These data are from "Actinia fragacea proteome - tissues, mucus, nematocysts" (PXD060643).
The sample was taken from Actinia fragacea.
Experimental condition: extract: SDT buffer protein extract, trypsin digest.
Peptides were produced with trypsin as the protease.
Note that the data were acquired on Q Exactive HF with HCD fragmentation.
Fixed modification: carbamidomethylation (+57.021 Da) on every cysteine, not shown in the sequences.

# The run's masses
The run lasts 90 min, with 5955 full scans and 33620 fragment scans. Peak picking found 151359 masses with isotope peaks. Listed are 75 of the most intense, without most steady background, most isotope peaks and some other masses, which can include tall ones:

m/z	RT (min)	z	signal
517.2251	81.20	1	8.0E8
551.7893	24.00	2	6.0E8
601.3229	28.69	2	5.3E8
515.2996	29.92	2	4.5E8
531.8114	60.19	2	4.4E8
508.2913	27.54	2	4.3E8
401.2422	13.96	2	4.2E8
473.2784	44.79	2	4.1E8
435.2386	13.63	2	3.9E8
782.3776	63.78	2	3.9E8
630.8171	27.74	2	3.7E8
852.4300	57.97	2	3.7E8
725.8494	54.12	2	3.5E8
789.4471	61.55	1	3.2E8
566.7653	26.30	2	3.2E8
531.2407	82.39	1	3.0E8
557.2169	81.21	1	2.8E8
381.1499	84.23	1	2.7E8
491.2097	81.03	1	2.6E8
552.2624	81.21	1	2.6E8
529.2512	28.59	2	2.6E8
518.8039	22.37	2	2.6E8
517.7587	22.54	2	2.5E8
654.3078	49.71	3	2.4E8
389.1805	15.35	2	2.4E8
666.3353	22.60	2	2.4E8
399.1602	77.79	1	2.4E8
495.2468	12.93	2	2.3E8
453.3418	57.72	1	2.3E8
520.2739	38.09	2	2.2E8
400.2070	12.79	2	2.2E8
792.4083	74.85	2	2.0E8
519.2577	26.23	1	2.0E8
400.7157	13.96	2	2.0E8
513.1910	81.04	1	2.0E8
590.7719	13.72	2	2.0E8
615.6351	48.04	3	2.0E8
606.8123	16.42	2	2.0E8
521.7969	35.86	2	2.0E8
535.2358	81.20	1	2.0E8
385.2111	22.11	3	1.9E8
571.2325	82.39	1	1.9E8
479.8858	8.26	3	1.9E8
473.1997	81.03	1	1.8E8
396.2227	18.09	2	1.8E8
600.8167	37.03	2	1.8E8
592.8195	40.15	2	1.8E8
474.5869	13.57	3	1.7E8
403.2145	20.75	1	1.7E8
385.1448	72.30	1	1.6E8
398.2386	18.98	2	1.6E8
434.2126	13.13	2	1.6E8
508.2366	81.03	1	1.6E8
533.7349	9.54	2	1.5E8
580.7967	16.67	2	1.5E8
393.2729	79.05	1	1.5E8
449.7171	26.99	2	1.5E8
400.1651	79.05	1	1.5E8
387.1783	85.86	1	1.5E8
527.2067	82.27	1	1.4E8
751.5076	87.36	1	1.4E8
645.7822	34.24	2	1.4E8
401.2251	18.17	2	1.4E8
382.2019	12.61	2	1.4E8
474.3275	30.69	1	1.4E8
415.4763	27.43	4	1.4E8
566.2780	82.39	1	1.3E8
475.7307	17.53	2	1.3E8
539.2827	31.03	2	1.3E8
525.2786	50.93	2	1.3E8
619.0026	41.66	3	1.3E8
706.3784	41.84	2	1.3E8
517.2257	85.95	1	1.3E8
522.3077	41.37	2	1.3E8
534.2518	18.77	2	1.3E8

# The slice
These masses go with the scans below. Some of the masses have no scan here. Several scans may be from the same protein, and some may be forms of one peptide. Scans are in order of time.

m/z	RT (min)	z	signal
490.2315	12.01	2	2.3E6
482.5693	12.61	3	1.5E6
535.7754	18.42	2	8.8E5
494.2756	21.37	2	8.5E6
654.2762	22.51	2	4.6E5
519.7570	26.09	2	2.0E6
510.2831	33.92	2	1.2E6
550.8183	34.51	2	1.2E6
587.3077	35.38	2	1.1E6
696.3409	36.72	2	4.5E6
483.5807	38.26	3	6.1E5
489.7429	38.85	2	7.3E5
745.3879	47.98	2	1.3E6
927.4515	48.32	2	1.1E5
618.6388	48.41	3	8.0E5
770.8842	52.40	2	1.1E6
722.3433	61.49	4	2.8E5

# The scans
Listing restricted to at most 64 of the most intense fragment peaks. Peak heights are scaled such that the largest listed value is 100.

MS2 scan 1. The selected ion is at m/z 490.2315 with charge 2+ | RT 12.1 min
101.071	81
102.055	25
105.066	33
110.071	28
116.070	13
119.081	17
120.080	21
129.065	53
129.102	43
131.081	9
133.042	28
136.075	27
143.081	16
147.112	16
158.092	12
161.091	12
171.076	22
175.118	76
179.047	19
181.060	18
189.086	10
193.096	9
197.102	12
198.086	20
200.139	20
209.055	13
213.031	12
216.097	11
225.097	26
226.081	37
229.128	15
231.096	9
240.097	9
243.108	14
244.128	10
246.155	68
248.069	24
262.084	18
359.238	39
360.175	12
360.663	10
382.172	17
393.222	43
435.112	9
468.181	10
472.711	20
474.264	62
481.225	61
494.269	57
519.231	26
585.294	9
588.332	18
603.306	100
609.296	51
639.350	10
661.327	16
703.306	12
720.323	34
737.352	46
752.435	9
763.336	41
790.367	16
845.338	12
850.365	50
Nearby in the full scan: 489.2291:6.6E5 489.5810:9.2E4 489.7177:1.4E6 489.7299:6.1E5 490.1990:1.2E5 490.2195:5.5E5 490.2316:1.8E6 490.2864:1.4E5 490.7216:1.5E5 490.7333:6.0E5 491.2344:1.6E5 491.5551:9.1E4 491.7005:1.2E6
Candidate peptides: {"QNQDTFAR": "confident"}
Protein: Golgin subfamily B member 1-like isoform X1 (LOC116304623, A0A6P8ISR9, Actinia tenebrosa)
Fragment assignments:
101.071	81	a1
102.055	25	?
105.066	33	?
110.071	28	?
116.070	13	?
119.081	17	?
120.080	21	imm F
129.065	53	?
129.102	43	?
131.081	9	?
133.042	28	?
136.075	27	?
143.081	16	?
147.112	16	?
158.092	12	y1-NH3
161.091	12	?
171.076	22	?
175.118	76	y1
179.047	19	?
181.060	18	?
189.086	10	?
193.096	9	?
197.102	12	?
198.086	20	?
200.139	20	?
209.055	13	?
213.031	12	?
216.097	11	?
225.097	26	b2-H2O
226.081	37	b2-NH3
229.128	15	y2-NH3
231.096	9	?
240.097	9	?
243.108	14	b2
244.128	10	?
246.155	68	y2
248.069	24	?
262.084	18	?
359.238	39	?
360.175	12	y6-H2O^2
360.663	10	y6-NH3^2
382.172	17	?
393.222	43	y3
435.112	9	?
468.181	10	b4-H2O
472.711	20	?
474.264	62	?
481.225	61	prec-H2O^2
494.269	57	y4
519.231	26	?
585.294	9	?
588.332	18	?
603.306	100	?
609.296	51	y5
639.350	10	?
661.327	16	?
703.306	12	?
720.323	34	y6-NH3
737.352	46	y6
752.435	9	?
763.336	41	?
790.367	16	?
845.338	12	?
850.365	50	?

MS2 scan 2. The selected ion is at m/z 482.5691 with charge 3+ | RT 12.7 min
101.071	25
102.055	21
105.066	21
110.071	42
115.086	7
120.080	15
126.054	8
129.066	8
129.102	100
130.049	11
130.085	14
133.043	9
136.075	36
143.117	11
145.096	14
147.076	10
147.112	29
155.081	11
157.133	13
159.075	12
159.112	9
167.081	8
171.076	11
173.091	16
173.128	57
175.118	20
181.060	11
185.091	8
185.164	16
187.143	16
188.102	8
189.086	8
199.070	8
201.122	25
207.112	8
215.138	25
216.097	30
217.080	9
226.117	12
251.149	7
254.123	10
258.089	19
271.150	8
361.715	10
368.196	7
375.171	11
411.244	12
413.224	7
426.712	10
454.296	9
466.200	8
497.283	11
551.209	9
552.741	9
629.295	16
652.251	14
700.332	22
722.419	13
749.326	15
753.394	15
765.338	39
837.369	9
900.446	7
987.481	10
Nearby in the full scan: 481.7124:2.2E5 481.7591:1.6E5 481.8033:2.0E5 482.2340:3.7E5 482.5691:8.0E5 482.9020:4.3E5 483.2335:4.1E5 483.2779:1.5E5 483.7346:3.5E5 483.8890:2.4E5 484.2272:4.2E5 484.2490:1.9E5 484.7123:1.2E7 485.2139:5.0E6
Candidate peptides: {"SQATASSLASEHTR": "confident"}
Protein: Intraflagellar transport protein 74 homolog (LOC116293061, A0A6P8HMR9, Actinia tenebrosa)
Fragment assignments:
101.071	25	imm Q
102.055	21	imm E
105.066	21	?
110.071	42	imm H
115.086	7	?
120.080	15	?
126.054	8	?
129.066	8	?
129.102	100	?
130.049	11	?
130.085	14	?
133.043	9	?
136.075	36	?
143.117	11	?
145.096	14	?
147.076	10	?
147.112	29	?
155.081	11	?
157.133	13	?
159.075	12	?
159.112	9	?
167.081	8	?
171.076	11	?
173.091	16	?
173.128	57	?
175.118	20	y1
181.060	11	?
185.091	8	?
185.164	16	?
187.143	16	?
188.102	8	a2
189.086	8	?
199.070	8	b2-NH3
201.122	25	?
207.112	8	?
215.138	25	?
216.097	30	b2
217.080	9	?
226.117	12	?
251.149	7	?
254.123	10	?
258.089	19	?
271.150	8	?
361.715	10	?
368.196	7	?
375.171	11	?
411.244	12	?
413.224	7	y3
426.712	10	?
454.296	9	?
466.200	8	?
497.283	11	?
551.209	9	?
552.741	9	?
629.295	16	y5
652.251	14	?
700.332	22	y6
722.419	13	?
749.326	15	?
753.394	15	?
765.338	39	?
837.369	9	?
900.446	7	y8
987.481	10	y9

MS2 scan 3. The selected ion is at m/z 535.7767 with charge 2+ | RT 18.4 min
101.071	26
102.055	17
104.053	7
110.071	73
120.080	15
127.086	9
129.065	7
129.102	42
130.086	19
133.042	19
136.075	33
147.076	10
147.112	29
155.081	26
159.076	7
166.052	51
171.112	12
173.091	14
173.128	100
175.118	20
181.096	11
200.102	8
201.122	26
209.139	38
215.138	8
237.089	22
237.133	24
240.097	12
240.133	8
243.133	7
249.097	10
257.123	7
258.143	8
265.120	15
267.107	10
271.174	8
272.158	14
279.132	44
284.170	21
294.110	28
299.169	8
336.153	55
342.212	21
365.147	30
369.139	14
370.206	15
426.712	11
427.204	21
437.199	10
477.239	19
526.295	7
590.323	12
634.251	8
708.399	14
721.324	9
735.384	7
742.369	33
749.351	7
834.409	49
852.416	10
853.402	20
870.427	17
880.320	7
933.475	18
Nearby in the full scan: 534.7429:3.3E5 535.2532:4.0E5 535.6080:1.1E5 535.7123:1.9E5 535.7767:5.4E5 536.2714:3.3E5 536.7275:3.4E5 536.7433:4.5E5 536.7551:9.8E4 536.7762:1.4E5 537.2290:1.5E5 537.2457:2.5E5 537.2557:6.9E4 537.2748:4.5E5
Candidate peptides: {"SLQSELEHK": "confident"}
Protein: Intraflagellar transport protein 74 homolog (LOC116293061, A0A6P8HMR9, Actinia tenebrosa)
Fragment assignments:
101.071	26	imm Q
102.055	17	imm E
104.053	7	?
110.071	73	imm H
120.080	15	?
127.086	9	?
129.065	7	?
129.102	42	y1-H2O
130.086	19	y1-NH3
133.042	19	?
136.075	33	?
147.076	10	?
147.112	29	y1
155.081	26	?
159.076	7	?
166.052	51	?
171.112	12	?
173.091	14	?
173.128	100	a2
175.118	20	?
181.096	11	?
200.102	8	?
201.122	26	b2
209.139	38	?
215.138	8	?
237.089	22	?
237.133	24	?
240.097	12	?
240.133	8	?
243.133	7	?
249.097	10	?
257.123	7	?
258.143	8	?
265.120	15	?
267.107	10	?
271.174	8	?
272.158	14	?
279.132	44	?
284.170	21	y2
294.110	28	?
299.169	8	?
336.153	55	?
342.212	21	?
365.147	30	?
369.139	14	?
370.206	15	?
426.712	11	y7-H2O^2
427.204	21	y7-NH3^2
437.199	10	?
477.239	19	?
526.295	7	y4
590.323	12	?
634.251	8	?
708.399	14	?
721.324	9	?
735.384	7	?
742.369	33	y6
749.351	7	?
834.409	49	?
852.416	10	y7-H2O
853.402	20	y7-NH3
870.427	17	y7
880.320	7	?
933.475	18	?

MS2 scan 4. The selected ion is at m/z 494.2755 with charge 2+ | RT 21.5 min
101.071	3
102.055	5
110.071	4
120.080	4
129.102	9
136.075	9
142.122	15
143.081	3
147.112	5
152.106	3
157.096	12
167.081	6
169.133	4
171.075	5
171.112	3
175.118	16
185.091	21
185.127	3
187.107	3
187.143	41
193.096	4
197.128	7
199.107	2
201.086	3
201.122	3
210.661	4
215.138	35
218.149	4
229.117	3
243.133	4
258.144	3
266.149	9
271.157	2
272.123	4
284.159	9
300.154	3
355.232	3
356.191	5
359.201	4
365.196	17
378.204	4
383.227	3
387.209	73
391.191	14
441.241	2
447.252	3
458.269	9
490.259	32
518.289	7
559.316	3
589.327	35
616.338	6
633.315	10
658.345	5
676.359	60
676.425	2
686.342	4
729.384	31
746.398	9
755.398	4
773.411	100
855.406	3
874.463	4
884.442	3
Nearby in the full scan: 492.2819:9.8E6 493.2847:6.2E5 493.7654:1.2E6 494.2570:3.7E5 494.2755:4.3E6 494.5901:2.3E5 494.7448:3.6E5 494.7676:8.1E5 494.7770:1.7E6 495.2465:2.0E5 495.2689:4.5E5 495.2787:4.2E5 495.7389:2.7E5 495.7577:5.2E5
Candidate peptides: {"ITPSVVSER": "confident"}
Protein: 40S ribosomal protein S25 (LOC116303144, A0A6P8INN0, Actinia tenebrosa)
Fragment assignments:
101.071	3	?
102.055	5	imm E
110.071	4	?
120.080	4	?
129.102	9	?
136.075	9	?
142.122	15	?
143.081	3	?
147.112	5	?
152.106	3	?
157.096	12	int(PS-CO)
167.081	6	int(PS-H2O)
169.133	4	?
171.075	5	?
171.112	3	int(TP-CO)
175.118	16	y1
185.091	21	int(PS)
185.127	3	?
187.107	3	int(SV)
187.143	41	a2
193.096	4	?
197.128	7	b2-H2O
199.107	2	int(TP)
201.086	3	?
201.122	3	?
210.661	4	?
215.138	35	b2
218.149	4	?
229.117	3	?
243.133	4	?
258.144	3	?
266.149	9	int(PSV-H2O)
271.157	2	?
272.123	4	?
284.159	9	int(PSV)
300.154	3	?
355.232	3	?
356.191	5	?
359.201	4	?
365.196	17	?
378.204	4	y7-H2O^2
383.227	3	int(PSVV)
387.209	73	y7^2
391.191	14	y3
441.241	2	?
447.252	3	?
458.269	9	?
490.259	32	y4
518.289	7	?
559.316	3	?
589.327	35	y5
616.338	6	?
633.315	10	?
658.345	5	y6-H2O
676.359	60	y6
676.425	2	?
686.342	4	?
729.384	31	?
746.398	9	?
755.398	4	y7-H2O
773.411	100	y7
855.406	3	?
874.463	4	y8
884.442	3	?

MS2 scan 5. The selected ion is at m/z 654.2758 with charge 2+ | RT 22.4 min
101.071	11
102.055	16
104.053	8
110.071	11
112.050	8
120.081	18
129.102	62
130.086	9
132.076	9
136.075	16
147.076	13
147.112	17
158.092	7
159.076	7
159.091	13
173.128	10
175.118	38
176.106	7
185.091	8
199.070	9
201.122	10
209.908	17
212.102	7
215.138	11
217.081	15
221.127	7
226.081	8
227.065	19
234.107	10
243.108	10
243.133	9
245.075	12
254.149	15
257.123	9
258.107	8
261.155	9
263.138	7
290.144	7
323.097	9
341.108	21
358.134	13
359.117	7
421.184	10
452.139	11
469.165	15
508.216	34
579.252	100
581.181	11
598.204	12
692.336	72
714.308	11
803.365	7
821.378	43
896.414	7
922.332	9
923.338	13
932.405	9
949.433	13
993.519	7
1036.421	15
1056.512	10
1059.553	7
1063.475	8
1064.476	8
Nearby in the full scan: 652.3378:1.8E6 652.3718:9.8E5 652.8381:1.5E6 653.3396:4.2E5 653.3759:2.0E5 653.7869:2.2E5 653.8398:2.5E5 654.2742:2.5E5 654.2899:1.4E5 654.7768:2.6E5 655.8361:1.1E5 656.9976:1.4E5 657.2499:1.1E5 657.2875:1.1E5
Candidate peptides: {"EDNQEIASMDR": "confident"}
Protein: Intraflagellar transport protein 74 homolog (LOC116293061, A0A6P8HMR9, Actinia tenebrosa)
Fragment assignments:
101.071	11	imm Q
102.055	16	a1
104.053	8	imm M
110.071	11	?
112.050	8	?
120.081	18	?
129.102	62	?
130.086	9	?
132.076	9	?
136.075	16	?
147.076	13	?
147.112	17	?
158.092	7	y1-NH3
159.076	7	int(AS)
159.091	13	?
173.128	10	?
175.118	38	y1
176.106	7	?
185.091	8	?
199.070	9	?
201.122	10	?
209.908	17	?
212.102	7	?
215.138	11	int(EI-CO)
217.081	15	a2
221.127	7	?
226.081	8	?
227.065	19	b2-H2O
234.107	10	?
243.108	10	int(NQ)
243.133	9	int(EI)
245.075	12	b2
254.149	15	?
257.123	9	?
258.107	8	int(QE)
261.155	9	?
263.138	7	?
290.144	7	y2
323.097	9	?
341.108	21	b3-H2O
358.134	13	int(DNQ)
359.117	7	b3
421.184	10	y3
452.139	11	?
469.165	15	b4-H2O
508.216	34	y4
579.252	100	y5
581.181	11	?
598.204	12	b5-H2O
692.336	72	y6
714.308	11	?
803.365	7	y7-H2O
821.378	43	y7
896.414	7	?
922.332	9	?
923.338	13	?
932.405	9	y8-NH3
949.433	13	y8
993.519	7	?
1036.421	15	?
1056.512	10	?
1059.553	7	?
1063.475	8	y9
1064.476	8	y9 iso1

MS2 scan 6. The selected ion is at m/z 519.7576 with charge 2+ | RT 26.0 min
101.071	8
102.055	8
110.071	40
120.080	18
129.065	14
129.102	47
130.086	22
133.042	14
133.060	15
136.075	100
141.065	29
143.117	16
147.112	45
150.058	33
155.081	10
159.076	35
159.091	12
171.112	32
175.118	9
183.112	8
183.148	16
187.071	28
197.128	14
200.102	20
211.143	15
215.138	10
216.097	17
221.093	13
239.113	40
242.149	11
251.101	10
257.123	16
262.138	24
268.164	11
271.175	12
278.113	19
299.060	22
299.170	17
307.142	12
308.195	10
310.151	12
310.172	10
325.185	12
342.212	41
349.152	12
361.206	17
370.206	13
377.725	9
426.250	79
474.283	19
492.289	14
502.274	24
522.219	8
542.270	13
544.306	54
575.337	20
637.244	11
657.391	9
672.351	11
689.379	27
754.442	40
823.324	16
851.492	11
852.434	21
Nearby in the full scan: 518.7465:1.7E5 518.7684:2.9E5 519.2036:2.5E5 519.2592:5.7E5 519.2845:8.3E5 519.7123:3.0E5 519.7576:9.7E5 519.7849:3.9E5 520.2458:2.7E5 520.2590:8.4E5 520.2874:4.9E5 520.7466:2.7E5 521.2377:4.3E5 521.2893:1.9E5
Candidate peptides: {"ADYNTLVDK": "confident"}
Protein: Intraflagellar transport protein 74 homolog (LOC116293061, A0A6P8HMR9, Actinia tenebrosa)
Fragment assignments:
101.071	8	?
102.055	8	?
110.071	40	?
120.080	18	?
129.065	14	?
129.102	47	y1-H2O
130.086	22	y1-NH3
133.042	14	?
133.060	15	?
136.075	100	imm Y
141.065	29	?
143.117	16	?
147.112	45	y1
150.058	33	?
155.081	10	?
159.076	35	a2
159.091	12	?
171.112	32	?
175.118	9	?
183.112	8	?
183.148	16	?
187.071	28	b2
197.128	14	?
200.102	20	?
211.143	15	?
215.138	10	?
216.097	17	?
221.093	13	?
239.113	40	?
242.149	11	?
251.101	10	?
257.123	16	?
262.138	24	y2
268.164	11	?
271.175	12	?
278.113	19	?
299.060	22	?
299.170	17	?
307.142	12	?
308.195	10	?
310.151	12	?
310.172	10	?
325.185	12	?
342.212	41	?
349.152	12	?
361.206	17	y3
370.206	13	?
377.725	9	?
426.250	79	?
474.283	19	?
492.289	14	?
502.274	24	?
522.219	8	?
542.270	13	?
544.306	54	?
575.337	20	y5
637.244	11	?
657.391	9	?
672.351	11	y6-NH3
689.379	27	y6
754.442	40	?
823.324	16	?
851.492	11	?
852.434	21	y7

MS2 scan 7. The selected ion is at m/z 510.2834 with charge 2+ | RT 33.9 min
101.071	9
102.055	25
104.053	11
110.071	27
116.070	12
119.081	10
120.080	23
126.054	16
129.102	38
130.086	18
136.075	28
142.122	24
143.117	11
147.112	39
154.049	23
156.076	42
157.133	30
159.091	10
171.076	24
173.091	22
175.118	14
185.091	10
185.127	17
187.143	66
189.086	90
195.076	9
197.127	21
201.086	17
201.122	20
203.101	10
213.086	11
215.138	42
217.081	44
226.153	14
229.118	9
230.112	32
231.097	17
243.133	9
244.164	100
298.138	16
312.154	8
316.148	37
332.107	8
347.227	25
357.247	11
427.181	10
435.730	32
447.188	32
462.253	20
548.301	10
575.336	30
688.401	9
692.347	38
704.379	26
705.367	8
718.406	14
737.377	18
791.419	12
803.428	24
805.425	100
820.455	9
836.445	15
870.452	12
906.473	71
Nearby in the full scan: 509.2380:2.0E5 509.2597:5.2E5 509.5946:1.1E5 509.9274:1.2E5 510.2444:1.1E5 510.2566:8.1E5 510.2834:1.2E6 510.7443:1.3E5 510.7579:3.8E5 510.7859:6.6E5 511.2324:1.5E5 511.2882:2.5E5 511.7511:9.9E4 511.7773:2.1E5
Candidate peptides: {"ITTELDSLK": "confident"}
Protein: Intraflagellar transport protein 74 homolog (LOC116293061, A0A6P8HMR9, Actinia tenebrosa)
Fragment assignments:
101.071	9	?
102.055	25	imm E
104.053	11	?
110.071	27	?
116.070	12	?
119.081	10	?
120.080	23	?
126.054	16	?
129.102	38	y1-H2O
130.086	18	y1-NH3
136.075	28	?
142.122	24	?
143.117	11	?
147.112	39	y1
154.049	23	?
156.076	42	?
157.133	30	?
159.091	10	?
171.076	24	?
173.091	22	?
175.118	14	?
185.091	10	?
185.127	17	?
187.143	66	a2
189.086	90	?
195.076	9	?
197.127	21	b2-H2O
201.086	17	?
201.122	20	?
203.101	10	?
213.086	11	?
215.138	42	b2
217.081	44	?
226.153	14	?
229.118	9	?
230.112	32	?
231.097	17	?
243.133	9	?
244.164	100	?
298.138	16	int(LDS-H2O)
312.154	8	?
316.148	37	int(LDS)
332.107	8	?
347.227	25	y3
357.247	11	?
427.181	10	?
435.730	32	?
447.188	32	?
462.253	20	y4
548.301	10	?
575.336	30	y5
688.401	9	?
692.347	38	?
704.379	26	y6
705.367	8	?
718.406	14	?
737.377	18	?
791.419	12	?
803.428	24	?
805.425	100	y7
820.455	9	?
836.445	15	?
870.452	12	?
906.473	71	y8

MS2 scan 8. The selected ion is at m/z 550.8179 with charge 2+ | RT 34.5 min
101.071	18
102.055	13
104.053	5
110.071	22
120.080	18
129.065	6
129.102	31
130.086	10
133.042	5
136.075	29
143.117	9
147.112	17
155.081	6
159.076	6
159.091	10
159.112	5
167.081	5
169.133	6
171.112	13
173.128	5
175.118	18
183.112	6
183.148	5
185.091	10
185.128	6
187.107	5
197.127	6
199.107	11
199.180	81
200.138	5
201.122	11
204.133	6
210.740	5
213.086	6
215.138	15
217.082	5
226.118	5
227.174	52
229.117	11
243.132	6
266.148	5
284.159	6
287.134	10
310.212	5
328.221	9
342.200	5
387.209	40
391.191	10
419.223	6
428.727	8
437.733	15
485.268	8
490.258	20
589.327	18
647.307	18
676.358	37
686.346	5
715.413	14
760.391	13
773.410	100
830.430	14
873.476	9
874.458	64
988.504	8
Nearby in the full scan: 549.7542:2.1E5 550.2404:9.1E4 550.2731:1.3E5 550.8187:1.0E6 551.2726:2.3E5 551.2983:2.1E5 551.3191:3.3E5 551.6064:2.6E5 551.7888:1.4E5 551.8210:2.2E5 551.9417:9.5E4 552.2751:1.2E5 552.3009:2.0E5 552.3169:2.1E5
Compared with scan 4, the neutral mass is about 113.08 Da heavier. The peaks in common include scan 4's y1, y3, y4, y5, y6, y7, y7^2 and y8. Moved by the same mass: scan 4's b2 to 328.221 (b3 here).
Candidate peptides: {"LITPSVVSER": "confident"}
Protein: 40S ribosomal protein S25 (LOC116303144, A0A6P8INN0, Actinia tenebrosa)
Fragment assignments:
101.071	18	?
102.055	13	imm E
104.053	5	?
110.071	22	?
120.080	18	?
129.065	6	?
129.102	31	?
130.086	10	?
133.042	5	?
136.075	29	?
143.117	9	?
147.112	17	?
155.081	6	?
159.076	6	?
159.091	10	?
159.112	5	int(SV-CO)
167.081	5	int(PS-H2O)
169.133	6	?
171.112	13	int(TP-CO)
173.128	5	?
175.118	18	y1
183.112	6	?
183.148	5	?
185.091	10	int(PS)
185.128	6	?
187.107	5	int(SV)
197.127	6	int(IT-H2O)
199.107	11	int(TP)
199.180	81	a2
200.138	5	?
201.122	11	?
204.133	6	?
210.740	5	?
213.086	6	?
215.138	15	int(IT)
217.082	5	int(SE)
226.118	5	?
227.174	52	b2
229.117	11	?
243.132	6	?
266.148	5	int(PSV-H2O)
284.159	6	int(PSV)
287.134	10	y2-NH3
310.212	5	b3-H2O
328.221	9	b3
342.200	5	?
387.209	40	y7^2
391.191	10	y3
419.223	6	?
428.727	8	y8-H2O^2
437.733	15	y8^2
485.268	8	y9-H2O^2
490.258	20	y4
589.327	18	y5
647.307	18	?
676.358	37	y6
686.346	5	?
715.413	14	?
760.391	13	?
773.410	100	y7
830.430	14	?
873.476	9	?
874.458	64	y8
988.504	8	?

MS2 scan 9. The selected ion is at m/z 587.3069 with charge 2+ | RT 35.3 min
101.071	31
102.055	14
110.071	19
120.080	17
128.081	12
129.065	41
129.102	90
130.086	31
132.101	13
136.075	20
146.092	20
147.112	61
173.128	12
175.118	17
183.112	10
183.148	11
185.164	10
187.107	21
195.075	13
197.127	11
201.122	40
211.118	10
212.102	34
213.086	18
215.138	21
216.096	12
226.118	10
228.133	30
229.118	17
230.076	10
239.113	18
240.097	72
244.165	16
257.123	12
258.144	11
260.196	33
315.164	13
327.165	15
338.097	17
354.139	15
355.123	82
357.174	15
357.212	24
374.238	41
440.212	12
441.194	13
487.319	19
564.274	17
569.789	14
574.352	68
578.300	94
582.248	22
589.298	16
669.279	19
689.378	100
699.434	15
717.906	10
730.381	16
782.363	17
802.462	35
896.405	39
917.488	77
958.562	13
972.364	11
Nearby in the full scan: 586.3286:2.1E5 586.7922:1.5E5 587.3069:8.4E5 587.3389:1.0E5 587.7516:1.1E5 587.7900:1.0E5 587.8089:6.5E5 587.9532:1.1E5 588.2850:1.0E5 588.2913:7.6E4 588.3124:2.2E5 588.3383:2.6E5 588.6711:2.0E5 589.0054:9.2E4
Candidate peptides: {"QQDLDSLNLK": "confident"}
Protein: Intraflagellar transport protein 74 homolog (LOC116293061, A0A6P8HMR9, Actinia tenebrosa)
Fragment assignments:
101.071	31	a1
102.055	14	?
110.071	19	?
120.080	17	?
128.081	12	?
129.065	41	?
129.102	90	y1-H2O
130.086	31	y1-NH3
132.101	13	?
136.075	20	?
146.092	20	?
147.112	61	y1
173.128	12	int(SL-CO)
175.118	17	?
183.112	10	int(SL-H2O)
183.148	11	?
185.164	10	?
187.107	21	?
195.075	13	?
197.127	11	?
201.122	40	int(SL)
211.118	10	?
212.102	34	?
213.086	18	?
215.138	21	?
216.096	12	?
226.118	10	?
228.133	30	int(LN)
229.118	17	int(DL)
230.076	10	?
239.113	18	b2-H2O
240.097	72	b2-NH3
244.165	16	?
257.123	12	b2
258.144	11	?
260.196	33	y2
315.164	13	int(SLN)
327.165	15	?
338.097	17	?
354.139	15	b3-H2O
355.123	82	b3-NH3
357.174	15	int(QDL)
357.212	24	y3-NH3
374.238	41	y3
440.212	12	?
441.194	13	?
487.319	19	y4
564.274	17	?
569.789	14	?
574.352	68	y5
578.300	94	prec-H2O^2
582.248	22	b5-H2O
589.298	16	?
669.279	19	b6-H2O
689.378	100	y6
699.434	15	?
717.906	10	?
730.381	16	?
782.363	17	b7-H2O
802.462	35	y7
896.405	39	b8-H2O
917.488	77	y8
958.562	13	?
972.364	11	?

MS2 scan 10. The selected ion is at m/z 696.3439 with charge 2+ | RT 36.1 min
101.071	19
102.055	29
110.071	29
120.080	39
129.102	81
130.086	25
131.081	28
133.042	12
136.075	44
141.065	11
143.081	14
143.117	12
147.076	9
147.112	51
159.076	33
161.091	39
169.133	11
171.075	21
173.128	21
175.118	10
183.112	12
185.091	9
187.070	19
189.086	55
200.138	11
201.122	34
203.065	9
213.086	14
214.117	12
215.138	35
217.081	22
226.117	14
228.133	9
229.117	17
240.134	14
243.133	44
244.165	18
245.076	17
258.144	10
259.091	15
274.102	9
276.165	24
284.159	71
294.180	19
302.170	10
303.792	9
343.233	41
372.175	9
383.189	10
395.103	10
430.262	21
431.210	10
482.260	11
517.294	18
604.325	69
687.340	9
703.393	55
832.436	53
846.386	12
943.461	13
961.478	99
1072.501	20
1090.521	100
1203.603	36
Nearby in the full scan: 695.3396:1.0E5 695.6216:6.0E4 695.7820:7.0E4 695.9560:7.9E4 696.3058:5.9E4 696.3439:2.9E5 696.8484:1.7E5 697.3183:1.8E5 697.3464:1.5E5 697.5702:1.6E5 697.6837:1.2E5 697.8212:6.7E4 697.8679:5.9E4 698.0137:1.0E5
Candidate peptides: {"TSLEEEVSSSPVK": "confident"}
Protein: Intraflagellar transport protein 74 homolog (LOC116293061, A0A6P8HMR9, Actinia tenebrosa)
Fragment assignments:
101.071	19	?
102.055	29	imm E
110.071	29	?
120.080	39	?
129.102	81	y1-H2O
130.086	25	y1-NH3
131.081	28	?
133.042	12	?
136.075	44	?
141.065	11	?
143.081	14	?
143.117	12	?
147.076	9	?
147.112	51	y1
159.076	33	?
161.091	39	a2
169.133	11	?
171.075	21	b2-H2O
173.128	21	int(SL-CO)
175.118	10	?
183.112	12	int(SL-H2O)
185.091	9	int(SP)
187.070	19	?
189.086	55	b2
200.138	11	?
201.122	34	int(SL)
203.065	9	?
213.086	14	?
214.117	12	?
215.138	35	int(LE-CO)
217.081	22	?
226.117	14	?
228.133	9	?
229.117	17	int(EV)
240.134	14	?
243.133	44	int(LE)
244.165	18	?
245.076	17	?
258.144	10	?
259.091	15	int(EE)
274.102	9	?
276.165	24	?
284.159	71	b3-H2O
294.180	19	?
302.170	10	b3
303.792	9	?
343.233	41	y3
372.175	9	int(LEE)
383.189	10	?
395.103	10	?
430.262	21	y4
431.210	10	b4
482.260	11	?
517.294	18	y5
604.325	69	y6
687.340	9	prec-H2O^2
703.393	55	y7
832.436	53	y8
846.386	12	?
943.461	13	y9-H2O
961.478	99	y9
1072.501	20	y10-H2O
1090.521	100	y10
1203.603	36	y11

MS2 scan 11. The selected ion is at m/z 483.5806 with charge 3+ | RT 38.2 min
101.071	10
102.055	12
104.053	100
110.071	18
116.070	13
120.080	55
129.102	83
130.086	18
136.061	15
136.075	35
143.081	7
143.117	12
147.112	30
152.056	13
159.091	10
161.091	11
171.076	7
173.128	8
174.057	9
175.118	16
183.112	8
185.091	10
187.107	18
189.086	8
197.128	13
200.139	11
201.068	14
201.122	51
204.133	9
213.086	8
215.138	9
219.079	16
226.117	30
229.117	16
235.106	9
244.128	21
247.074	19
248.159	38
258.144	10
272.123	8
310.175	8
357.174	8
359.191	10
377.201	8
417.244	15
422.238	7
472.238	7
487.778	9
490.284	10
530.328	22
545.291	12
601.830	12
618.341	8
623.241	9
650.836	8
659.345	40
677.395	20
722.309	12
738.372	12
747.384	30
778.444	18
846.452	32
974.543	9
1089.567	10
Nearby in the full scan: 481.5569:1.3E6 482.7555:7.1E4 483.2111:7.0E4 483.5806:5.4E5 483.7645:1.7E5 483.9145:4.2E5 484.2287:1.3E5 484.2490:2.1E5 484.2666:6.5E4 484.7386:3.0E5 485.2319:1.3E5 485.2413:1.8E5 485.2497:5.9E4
Candidate peptides: {"MDLDKVEQLETK": "confident"}
Protein: Intraflagellar transport protein 74 homolog (LOC116293061, A0A6P8HMR9, Actinia tenebrosa)
Fragment assignments:
101.071	10	imm Q
102.055	12	imm E
104.053	100	imm M
110.071	18	?
116.070	13	y2-NH3^2
120.080	55	?
129.102	83	y1-H2O
130.086	18	y1-NH3
136.061	15	?
136.075	35	?
143.081	7	?
143.117	12	?
147.112	30	y1
152.056	13	?
159.091	10	?
161.091	11	?
171.076	7	?
173.128	8	?
174.057	9	?
175.118	16	?
183.112	8	?
185.091	10	?
187.107	18	?
189.086	8	?
197.128	13	?
200.139	11	?
201.068	14	?
201.122	51	?
204.133	9	?
213.086	8	?
215.138	9	?
219.079	16	a2
226.117	30	?
229.117	16	?
235.106	9	?
244.128	21	?
247.074	19	b2
248.159	38	y2
258.144	10	?
272.123	8	?
310.175	8	?
357.174	8	int(VEQ)
359.191	10	y3-H2O
377.201	8	y3
417.244	15	?
422.238	7	?
472.238	7	int(DLDK)
487.778	9	y8^2
490.284	10	y4
530.328	22	?
545.291	12	y9^2
601.830	12	y10^2
618.341	8	y5
623.241	9	?
650.836	8	y11-NH3^2
659.345	40	y11^2
677.395	20	?
722.309	12	?
738.372	12	?
747.384	30	y6
778.444	18	?
846.452	32	y7
974.543	9	y8
1089.567	10	y9

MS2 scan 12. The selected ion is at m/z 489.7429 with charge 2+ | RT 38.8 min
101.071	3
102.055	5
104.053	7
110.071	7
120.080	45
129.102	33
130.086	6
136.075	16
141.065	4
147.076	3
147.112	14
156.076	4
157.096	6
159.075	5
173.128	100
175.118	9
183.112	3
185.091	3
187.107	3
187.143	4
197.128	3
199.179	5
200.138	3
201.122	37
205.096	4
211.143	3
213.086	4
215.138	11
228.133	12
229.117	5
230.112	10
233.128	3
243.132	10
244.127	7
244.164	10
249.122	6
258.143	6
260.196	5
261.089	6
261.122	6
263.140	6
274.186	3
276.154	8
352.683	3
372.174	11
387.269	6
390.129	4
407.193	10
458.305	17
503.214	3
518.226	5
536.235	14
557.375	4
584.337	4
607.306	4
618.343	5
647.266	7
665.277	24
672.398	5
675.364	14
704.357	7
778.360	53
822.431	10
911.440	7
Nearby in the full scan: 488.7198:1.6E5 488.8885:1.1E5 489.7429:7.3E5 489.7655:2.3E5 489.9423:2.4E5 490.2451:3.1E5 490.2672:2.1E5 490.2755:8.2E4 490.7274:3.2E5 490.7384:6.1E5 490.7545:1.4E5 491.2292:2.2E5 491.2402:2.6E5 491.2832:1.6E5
Candidate peptides: {"SLLEEMEK": "confident"}
Protein: Intraflagellar transport protein 74 homolog (LOC116293061, A0A6P8HMR9, Actinia tenebrosa)
Fragment assignments:
101.071	3	?
102.055	5	imm E
104.053	7	imm M
110.071	7	?
120.080	45	?
129.102	33	y1-H2O
130.086	6	y1-NH3
136.075	16	?
141.065	4	?
147.076	3	?
147.112	14	y1
156.076	4	?
157.096	6	?
159.075	5	?
173.128	100	a2
175.118	9	?
183.112	3	b2-H2O
185.091	3	?
187.107	3	?
187.143	4	?
197.128	3	?
199.179	5	?
200.138	3	?
201.122	37	b2
205.096	4	?
211.143	3	?
213.086	4	?
215.138	11	int(LE-CO)
228.133	12	?
229.117	5	?
230.112	10	?
233.128	3	?
243.132	10	int(LE)
244.127	7	?
244.164	10	?
249.122	6	?
258.143	6	y2-H2O
260.196	5	?
261.089	6	int(EM)
261.122	6	?
263.140	6	?
274.186	3	?
276.154	8	y2
352.683	3	?
372.174	11	int(LEE)
387.269	6	?
390.129	4	int(EEM)
407.193	10	y3
458.305	17	?
503.214	3	int(LEEM)
518.226	5	y4-H2O
536.235	14	y4
557.375	4	?
584.337	4	?
607.306	4	?
618.343	5	?
647.266	7	y5-H2O
665.277	24	y5
672.398	5	?
675.364	14	?
704.357	7	?
778.360	53	y6
822.431	10	?
911.440	7	?

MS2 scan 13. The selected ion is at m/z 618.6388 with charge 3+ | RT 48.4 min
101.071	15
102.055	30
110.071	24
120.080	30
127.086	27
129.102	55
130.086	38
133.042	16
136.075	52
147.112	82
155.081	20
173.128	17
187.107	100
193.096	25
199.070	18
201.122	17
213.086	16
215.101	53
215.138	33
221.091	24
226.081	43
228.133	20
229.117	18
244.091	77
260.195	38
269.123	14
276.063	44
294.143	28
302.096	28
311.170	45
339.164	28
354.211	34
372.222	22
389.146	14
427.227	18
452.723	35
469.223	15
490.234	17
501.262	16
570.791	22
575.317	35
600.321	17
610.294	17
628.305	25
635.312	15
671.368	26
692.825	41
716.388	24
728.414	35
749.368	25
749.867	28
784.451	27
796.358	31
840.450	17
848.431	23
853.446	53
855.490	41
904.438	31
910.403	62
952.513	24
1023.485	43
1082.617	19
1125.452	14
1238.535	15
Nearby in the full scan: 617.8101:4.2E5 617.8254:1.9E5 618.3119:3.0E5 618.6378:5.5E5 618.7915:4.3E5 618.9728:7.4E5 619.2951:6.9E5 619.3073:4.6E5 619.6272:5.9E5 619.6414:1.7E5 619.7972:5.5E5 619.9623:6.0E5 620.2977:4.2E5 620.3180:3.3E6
Candidate peptides: {"ENILDEGMVHNVNELK": "confident"}
Protein: Golgin subfamily B member 1-like isoform X1 (LOC116304623, A0A6P8ISR9, Actinia tenebrosa)
Fragment assignments:
101.071	15	?
102.055	30	a1
110.071	24	imm H
120.080	30	?
127.086	27	?
129.102	55	y1-H2O
130.086	38	y1-NH3
133.042	16	?
136.075	52	?
147.112	82	y1
155.081	20	?
173.128	17	?
187.107	100	?
193.096	25	?
199.070	18	?
201.122	17	?
213.086	16	?
215.101	53	?
215.138	33	?
221.091	24	?
226.081	43	b2-H2O
228.133	20	?
229.117	18	?
244.091	77	b2
260.195	38	y2
269.123	14	?
276.063	44	?
294.143	28	?
302.096	28	int(DEG)
311.170	45	?
339.164	28	b3-H2O
354.211	34	?
372.222	22	?
389.146	14	?
427.227	18	y7^2
452.723	35	?
469.223	15	?
490.234	17	?
501.262	16	?
570.791	22	y10^2
575.317	35	?
600.321	17	?
610.294	17	?
628.305	25	?
635.312	15	y11^2
671.368	26	?
692.825	41	y12^2
716.388	24	y6
728.414	35	?
749.368	25	y13^2
749.867	28	y13^2 iso1
784.451	27	?
796.358	31	?
840.450	17	?
848.431	23	?
853.446	53	y7
855.490	41	?
904.438	31	?
910.403	62	?
952.513	24	y8
1023.485	43	?
1082.617	19	?
1125.452	14	?
1238.535	15	?

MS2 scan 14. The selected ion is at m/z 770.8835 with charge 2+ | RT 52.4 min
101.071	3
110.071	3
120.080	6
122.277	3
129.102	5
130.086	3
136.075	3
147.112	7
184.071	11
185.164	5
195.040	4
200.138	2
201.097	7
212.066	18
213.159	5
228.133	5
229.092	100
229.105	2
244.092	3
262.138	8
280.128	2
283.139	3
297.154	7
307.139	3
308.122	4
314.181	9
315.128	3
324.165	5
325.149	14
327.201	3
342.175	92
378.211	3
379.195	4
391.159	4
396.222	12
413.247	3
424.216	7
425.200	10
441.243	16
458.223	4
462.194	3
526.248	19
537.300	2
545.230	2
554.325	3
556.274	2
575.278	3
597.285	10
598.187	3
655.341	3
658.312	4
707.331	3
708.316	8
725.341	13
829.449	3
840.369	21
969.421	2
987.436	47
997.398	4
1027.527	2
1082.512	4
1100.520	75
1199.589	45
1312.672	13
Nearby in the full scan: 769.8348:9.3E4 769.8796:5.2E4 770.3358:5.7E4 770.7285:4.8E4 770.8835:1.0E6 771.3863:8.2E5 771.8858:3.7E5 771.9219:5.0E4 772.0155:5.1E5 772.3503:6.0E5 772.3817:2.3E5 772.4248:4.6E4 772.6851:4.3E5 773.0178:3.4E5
Candidate peptides: {"NNLVLFDQATYDK": "confident"}
Protein: 40S ribosomal protein S25 (LOC116303144, A0A6P8INN0, Actinia tenebrosa)
Fragment assignments:
101.071	3	imm Q
110.071	3	?
120.080	6	imm F
122.277	3	?
129.102	5	y1-H2O
130.086	3	y1-NH3
136.075	3	imm Y
147.112	7	y1
184.071	11	?
185.164	5	int(LV-CO)
195.040	4	?
200.138	2	int(NL-CO)
201.097	7	a2
212.066	18	b2-NH3
213.159	5	int(LV)
228.133	5	int(NL)
229.092	100	b2
229.105	2	?
244.092	3	int(DQ)
262.138	8	y2
280.128	2	?
283.139	3	?
297.154	7	?
307.139	3	?
308.122	4	?
314.181	9	a3
315.128	3	int(DQA)
324.165	5	b3-H2O
325.149	14	b3-NH3
327.201	3	int(NLV)
342.175	92	b3
378.211	3	?
379.195	4	?
391.159	4	int(FDQ)
396.222	12	?
413.247	3	a4
424.216	7	b4-NH3
425.200	10	y3
441.243	16	b4
458.223	4	?
462.194	3	int(FDQA)
526.248	19	y4
537.300	2	b5-NH3
545.230	2	?
554.325	3	b5
556.274	2	?
575.278	3	?
597.285	10	y5
598.187	3	?
655.341	3	?
658.312	4	?
707.331	3	y6-H2O
708.316	8	y6-NH3
725.341	13	y6
829.449	3	?
840.369	21	y7
969.421	2	y8-H2O
987.436	47	y8
997.398	4	?
1027.527	2	?
1082.512	4	y9-H2O
1100.520	75	y9
1199.589	45	y10
1312.672	13	y11

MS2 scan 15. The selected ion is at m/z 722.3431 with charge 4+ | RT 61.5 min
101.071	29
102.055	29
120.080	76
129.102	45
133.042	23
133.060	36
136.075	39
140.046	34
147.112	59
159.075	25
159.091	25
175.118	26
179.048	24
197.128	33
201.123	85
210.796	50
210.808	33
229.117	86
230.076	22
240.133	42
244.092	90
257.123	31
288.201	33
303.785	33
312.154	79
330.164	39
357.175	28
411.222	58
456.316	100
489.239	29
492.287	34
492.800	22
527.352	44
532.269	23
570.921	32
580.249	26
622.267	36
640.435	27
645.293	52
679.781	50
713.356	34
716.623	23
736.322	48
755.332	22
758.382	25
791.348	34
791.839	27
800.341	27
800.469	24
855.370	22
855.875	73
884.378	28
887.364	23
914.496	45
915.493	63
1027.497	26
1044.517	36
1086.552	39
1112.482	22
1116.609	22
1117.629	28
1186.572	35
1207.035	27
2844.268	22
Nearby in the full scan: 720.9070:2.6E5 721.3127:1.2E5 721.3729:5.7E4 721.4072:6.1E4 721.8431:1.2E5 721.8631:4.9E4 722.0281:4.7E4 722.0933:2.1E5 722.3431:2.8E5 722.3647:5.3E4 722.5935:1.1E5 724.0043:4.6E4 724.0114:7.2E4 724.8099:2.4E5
Candidate peptides: {"EKIESLNTEIQQLDMDLEEHQGER with an M+2 precursor": "leaning", "EKIESLNTEIQ(deam)QLDMDLEEHQGER with an M+1 precursor": "doubtful", "EKIESLN(deam)TEIQQLDMDLEEHQGER with an M+1 precursor": "doubtful"}
The 1 Da shift has two readings: isotope or deamidation.
Protein: Intraflagellar transport protein 74 homolog (LOC116293061, A0A6P8HMR9, Actinia tenebrosa)
Fragment assignments (best match):
101.071	29	imm Q
102.055	29	a1
120.080	76	?
129.102	45	?
133.042	23	?
133.060	36	?
136.075	39	?
140.046	34	?
147.112	59	?
159.075	25	?
159.091	25	?
175.118	26	y1
179.048	24	?
197.128	33	?
201.123	85	?
210.796	50	?
210.808	33	?
229.117	86	?
230.076	22	?
240.133	42	b2-H2O
244.092	90	?
257.123	31	?
288.201	33	?
303.785	33	?
312.154	79	int(IES-H2O)
330.164	39	int(IES)
357.175	28	int(QLD)
411.222	58	?
456.316	100	?
489.239	29	y4
492.287	34	?
492.800	22	?
527.352	44	?
532.269	23	?
570.921	32	?
580.249	26	?
622.267	36	y10^2
640.435	27	?
645.293	52	?
679.781	50	y11^2
713.356	34	?
716.623	23	?
736.322	48	y12^2
755.332	22	y6
758.382	25	?
791.348	34	y13-H2O^2
791.839	27	y13-NH3^2
800.341	27	y13^2
800.469	24	?
855.370	22	y14-H2O^2
855.875	73	y14-NH3^2
884.378	28	y7
887.364	23	?
914.496	45	?
915.493	63	?
1027.497	26	b9-NH3
1044.517	36	b9
1086.552	39	?
1112.482	22	y9
1116.609	22	?
1117.629	28	?
1186.572	35	?
1207.035	27	?
2844.268	22	?

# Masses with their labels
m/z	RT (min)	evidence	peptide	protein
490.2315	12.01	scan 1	QNQDTFAR	Golgin subfamily B member 1-like isoform X1 (A0A6P8ISR9)
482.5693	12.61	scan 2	SQATASSLASEHTR	Intraflagellar transport protein 74 homolog (A0A6P8HMR9)
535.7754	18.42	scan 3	SLQSELEHK	Intraflagellar transport protein 74 homolog (A0A6P8HMR9)
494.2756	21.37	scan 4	ITPSVVSER	40S ribosomal protein S25 (A0A6P8INN0)
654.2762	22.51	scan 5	EDNQEIASMDR	Intraflagellar transport protein 74 homolog (A0A6P8HMR9)
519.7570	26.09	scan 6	ADYNTLVDK	Intraflagellar transport protein 74 homolog (A0A6P8HMR9)
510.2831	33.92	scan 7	ITTELDSLK	Intraflagellar transport protein 74 homolog (A0A6P8HMR9)
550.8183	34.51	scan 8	LITPSVVSER	40S ribosomal protein S25 (A0A6P8INN0)
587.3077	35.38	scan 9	QQDLDSLNLK	Intraflagellar transport protein 74 homolog (A0A6P8HMR9)
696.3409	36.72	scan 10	TSLEEEVSSSPVK	Intraflagellar transport protein 74 homolog (A0A6P8HMR9)
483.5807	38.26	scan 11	MDLDKVEQLETK	Intraflagellar transport protein 74 homolog (A0A6P8HMR9)
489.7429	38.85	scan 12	SLLEEMEK	Intraflagellar transport protein 74 homolog (A0A6P8HMR9)
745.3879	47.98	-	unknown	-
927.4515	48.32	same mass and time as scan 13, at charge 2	ENILDEGMVHNVNELK	Golgin subfamily B member 1-like isoform X1 (A0A6P8ISR9)
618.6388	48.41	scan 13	ENILDEGMVHNVNELK	Golgin subfamily B member 1-like isoform X1 (A0A6P8ISR9)
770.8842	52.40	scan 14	NNLVLFDQATYDK	40S ribosomal protein S25 (A0A6P8INN0)
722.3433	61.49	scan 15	EKIESLNTEIQQLDMDLEEHQGER with an M+2 precursor (uncertain)	Intraflagellar transport protein 74 homolog (A0A6P8HMR9)

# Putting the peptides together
- Scans 1 and 13: 2 peptides of Golgin subfamily B member 1-like isoform X1 (LOC116304623, A0A6P8ISR9, Actinia tenebrosa). These scans cover residues 193-208 and 271-278 of its 290 residues.
- Scans 2, 3, 5, 6, 7, 9, 10, 11, 12 and 15: 10 peptides of Intraflagellar transport protein 74 homolog (LOC116293061, A0A6P8HMR9, Actinia tenebrosa). These scans cover residues 128-136, 216-234, 236-248, 267-274, 293-303, 310-333, 412-425 and 428-448 of its 574 residues.
- Scans 4, 8 and 14: 3 peptides of 40S ribosomal protein S25 (LOC116303144, A0A6P8INN0, Actinia tenebrosa). These scans cover residues 43-55 and 65-74 of its 118 residues.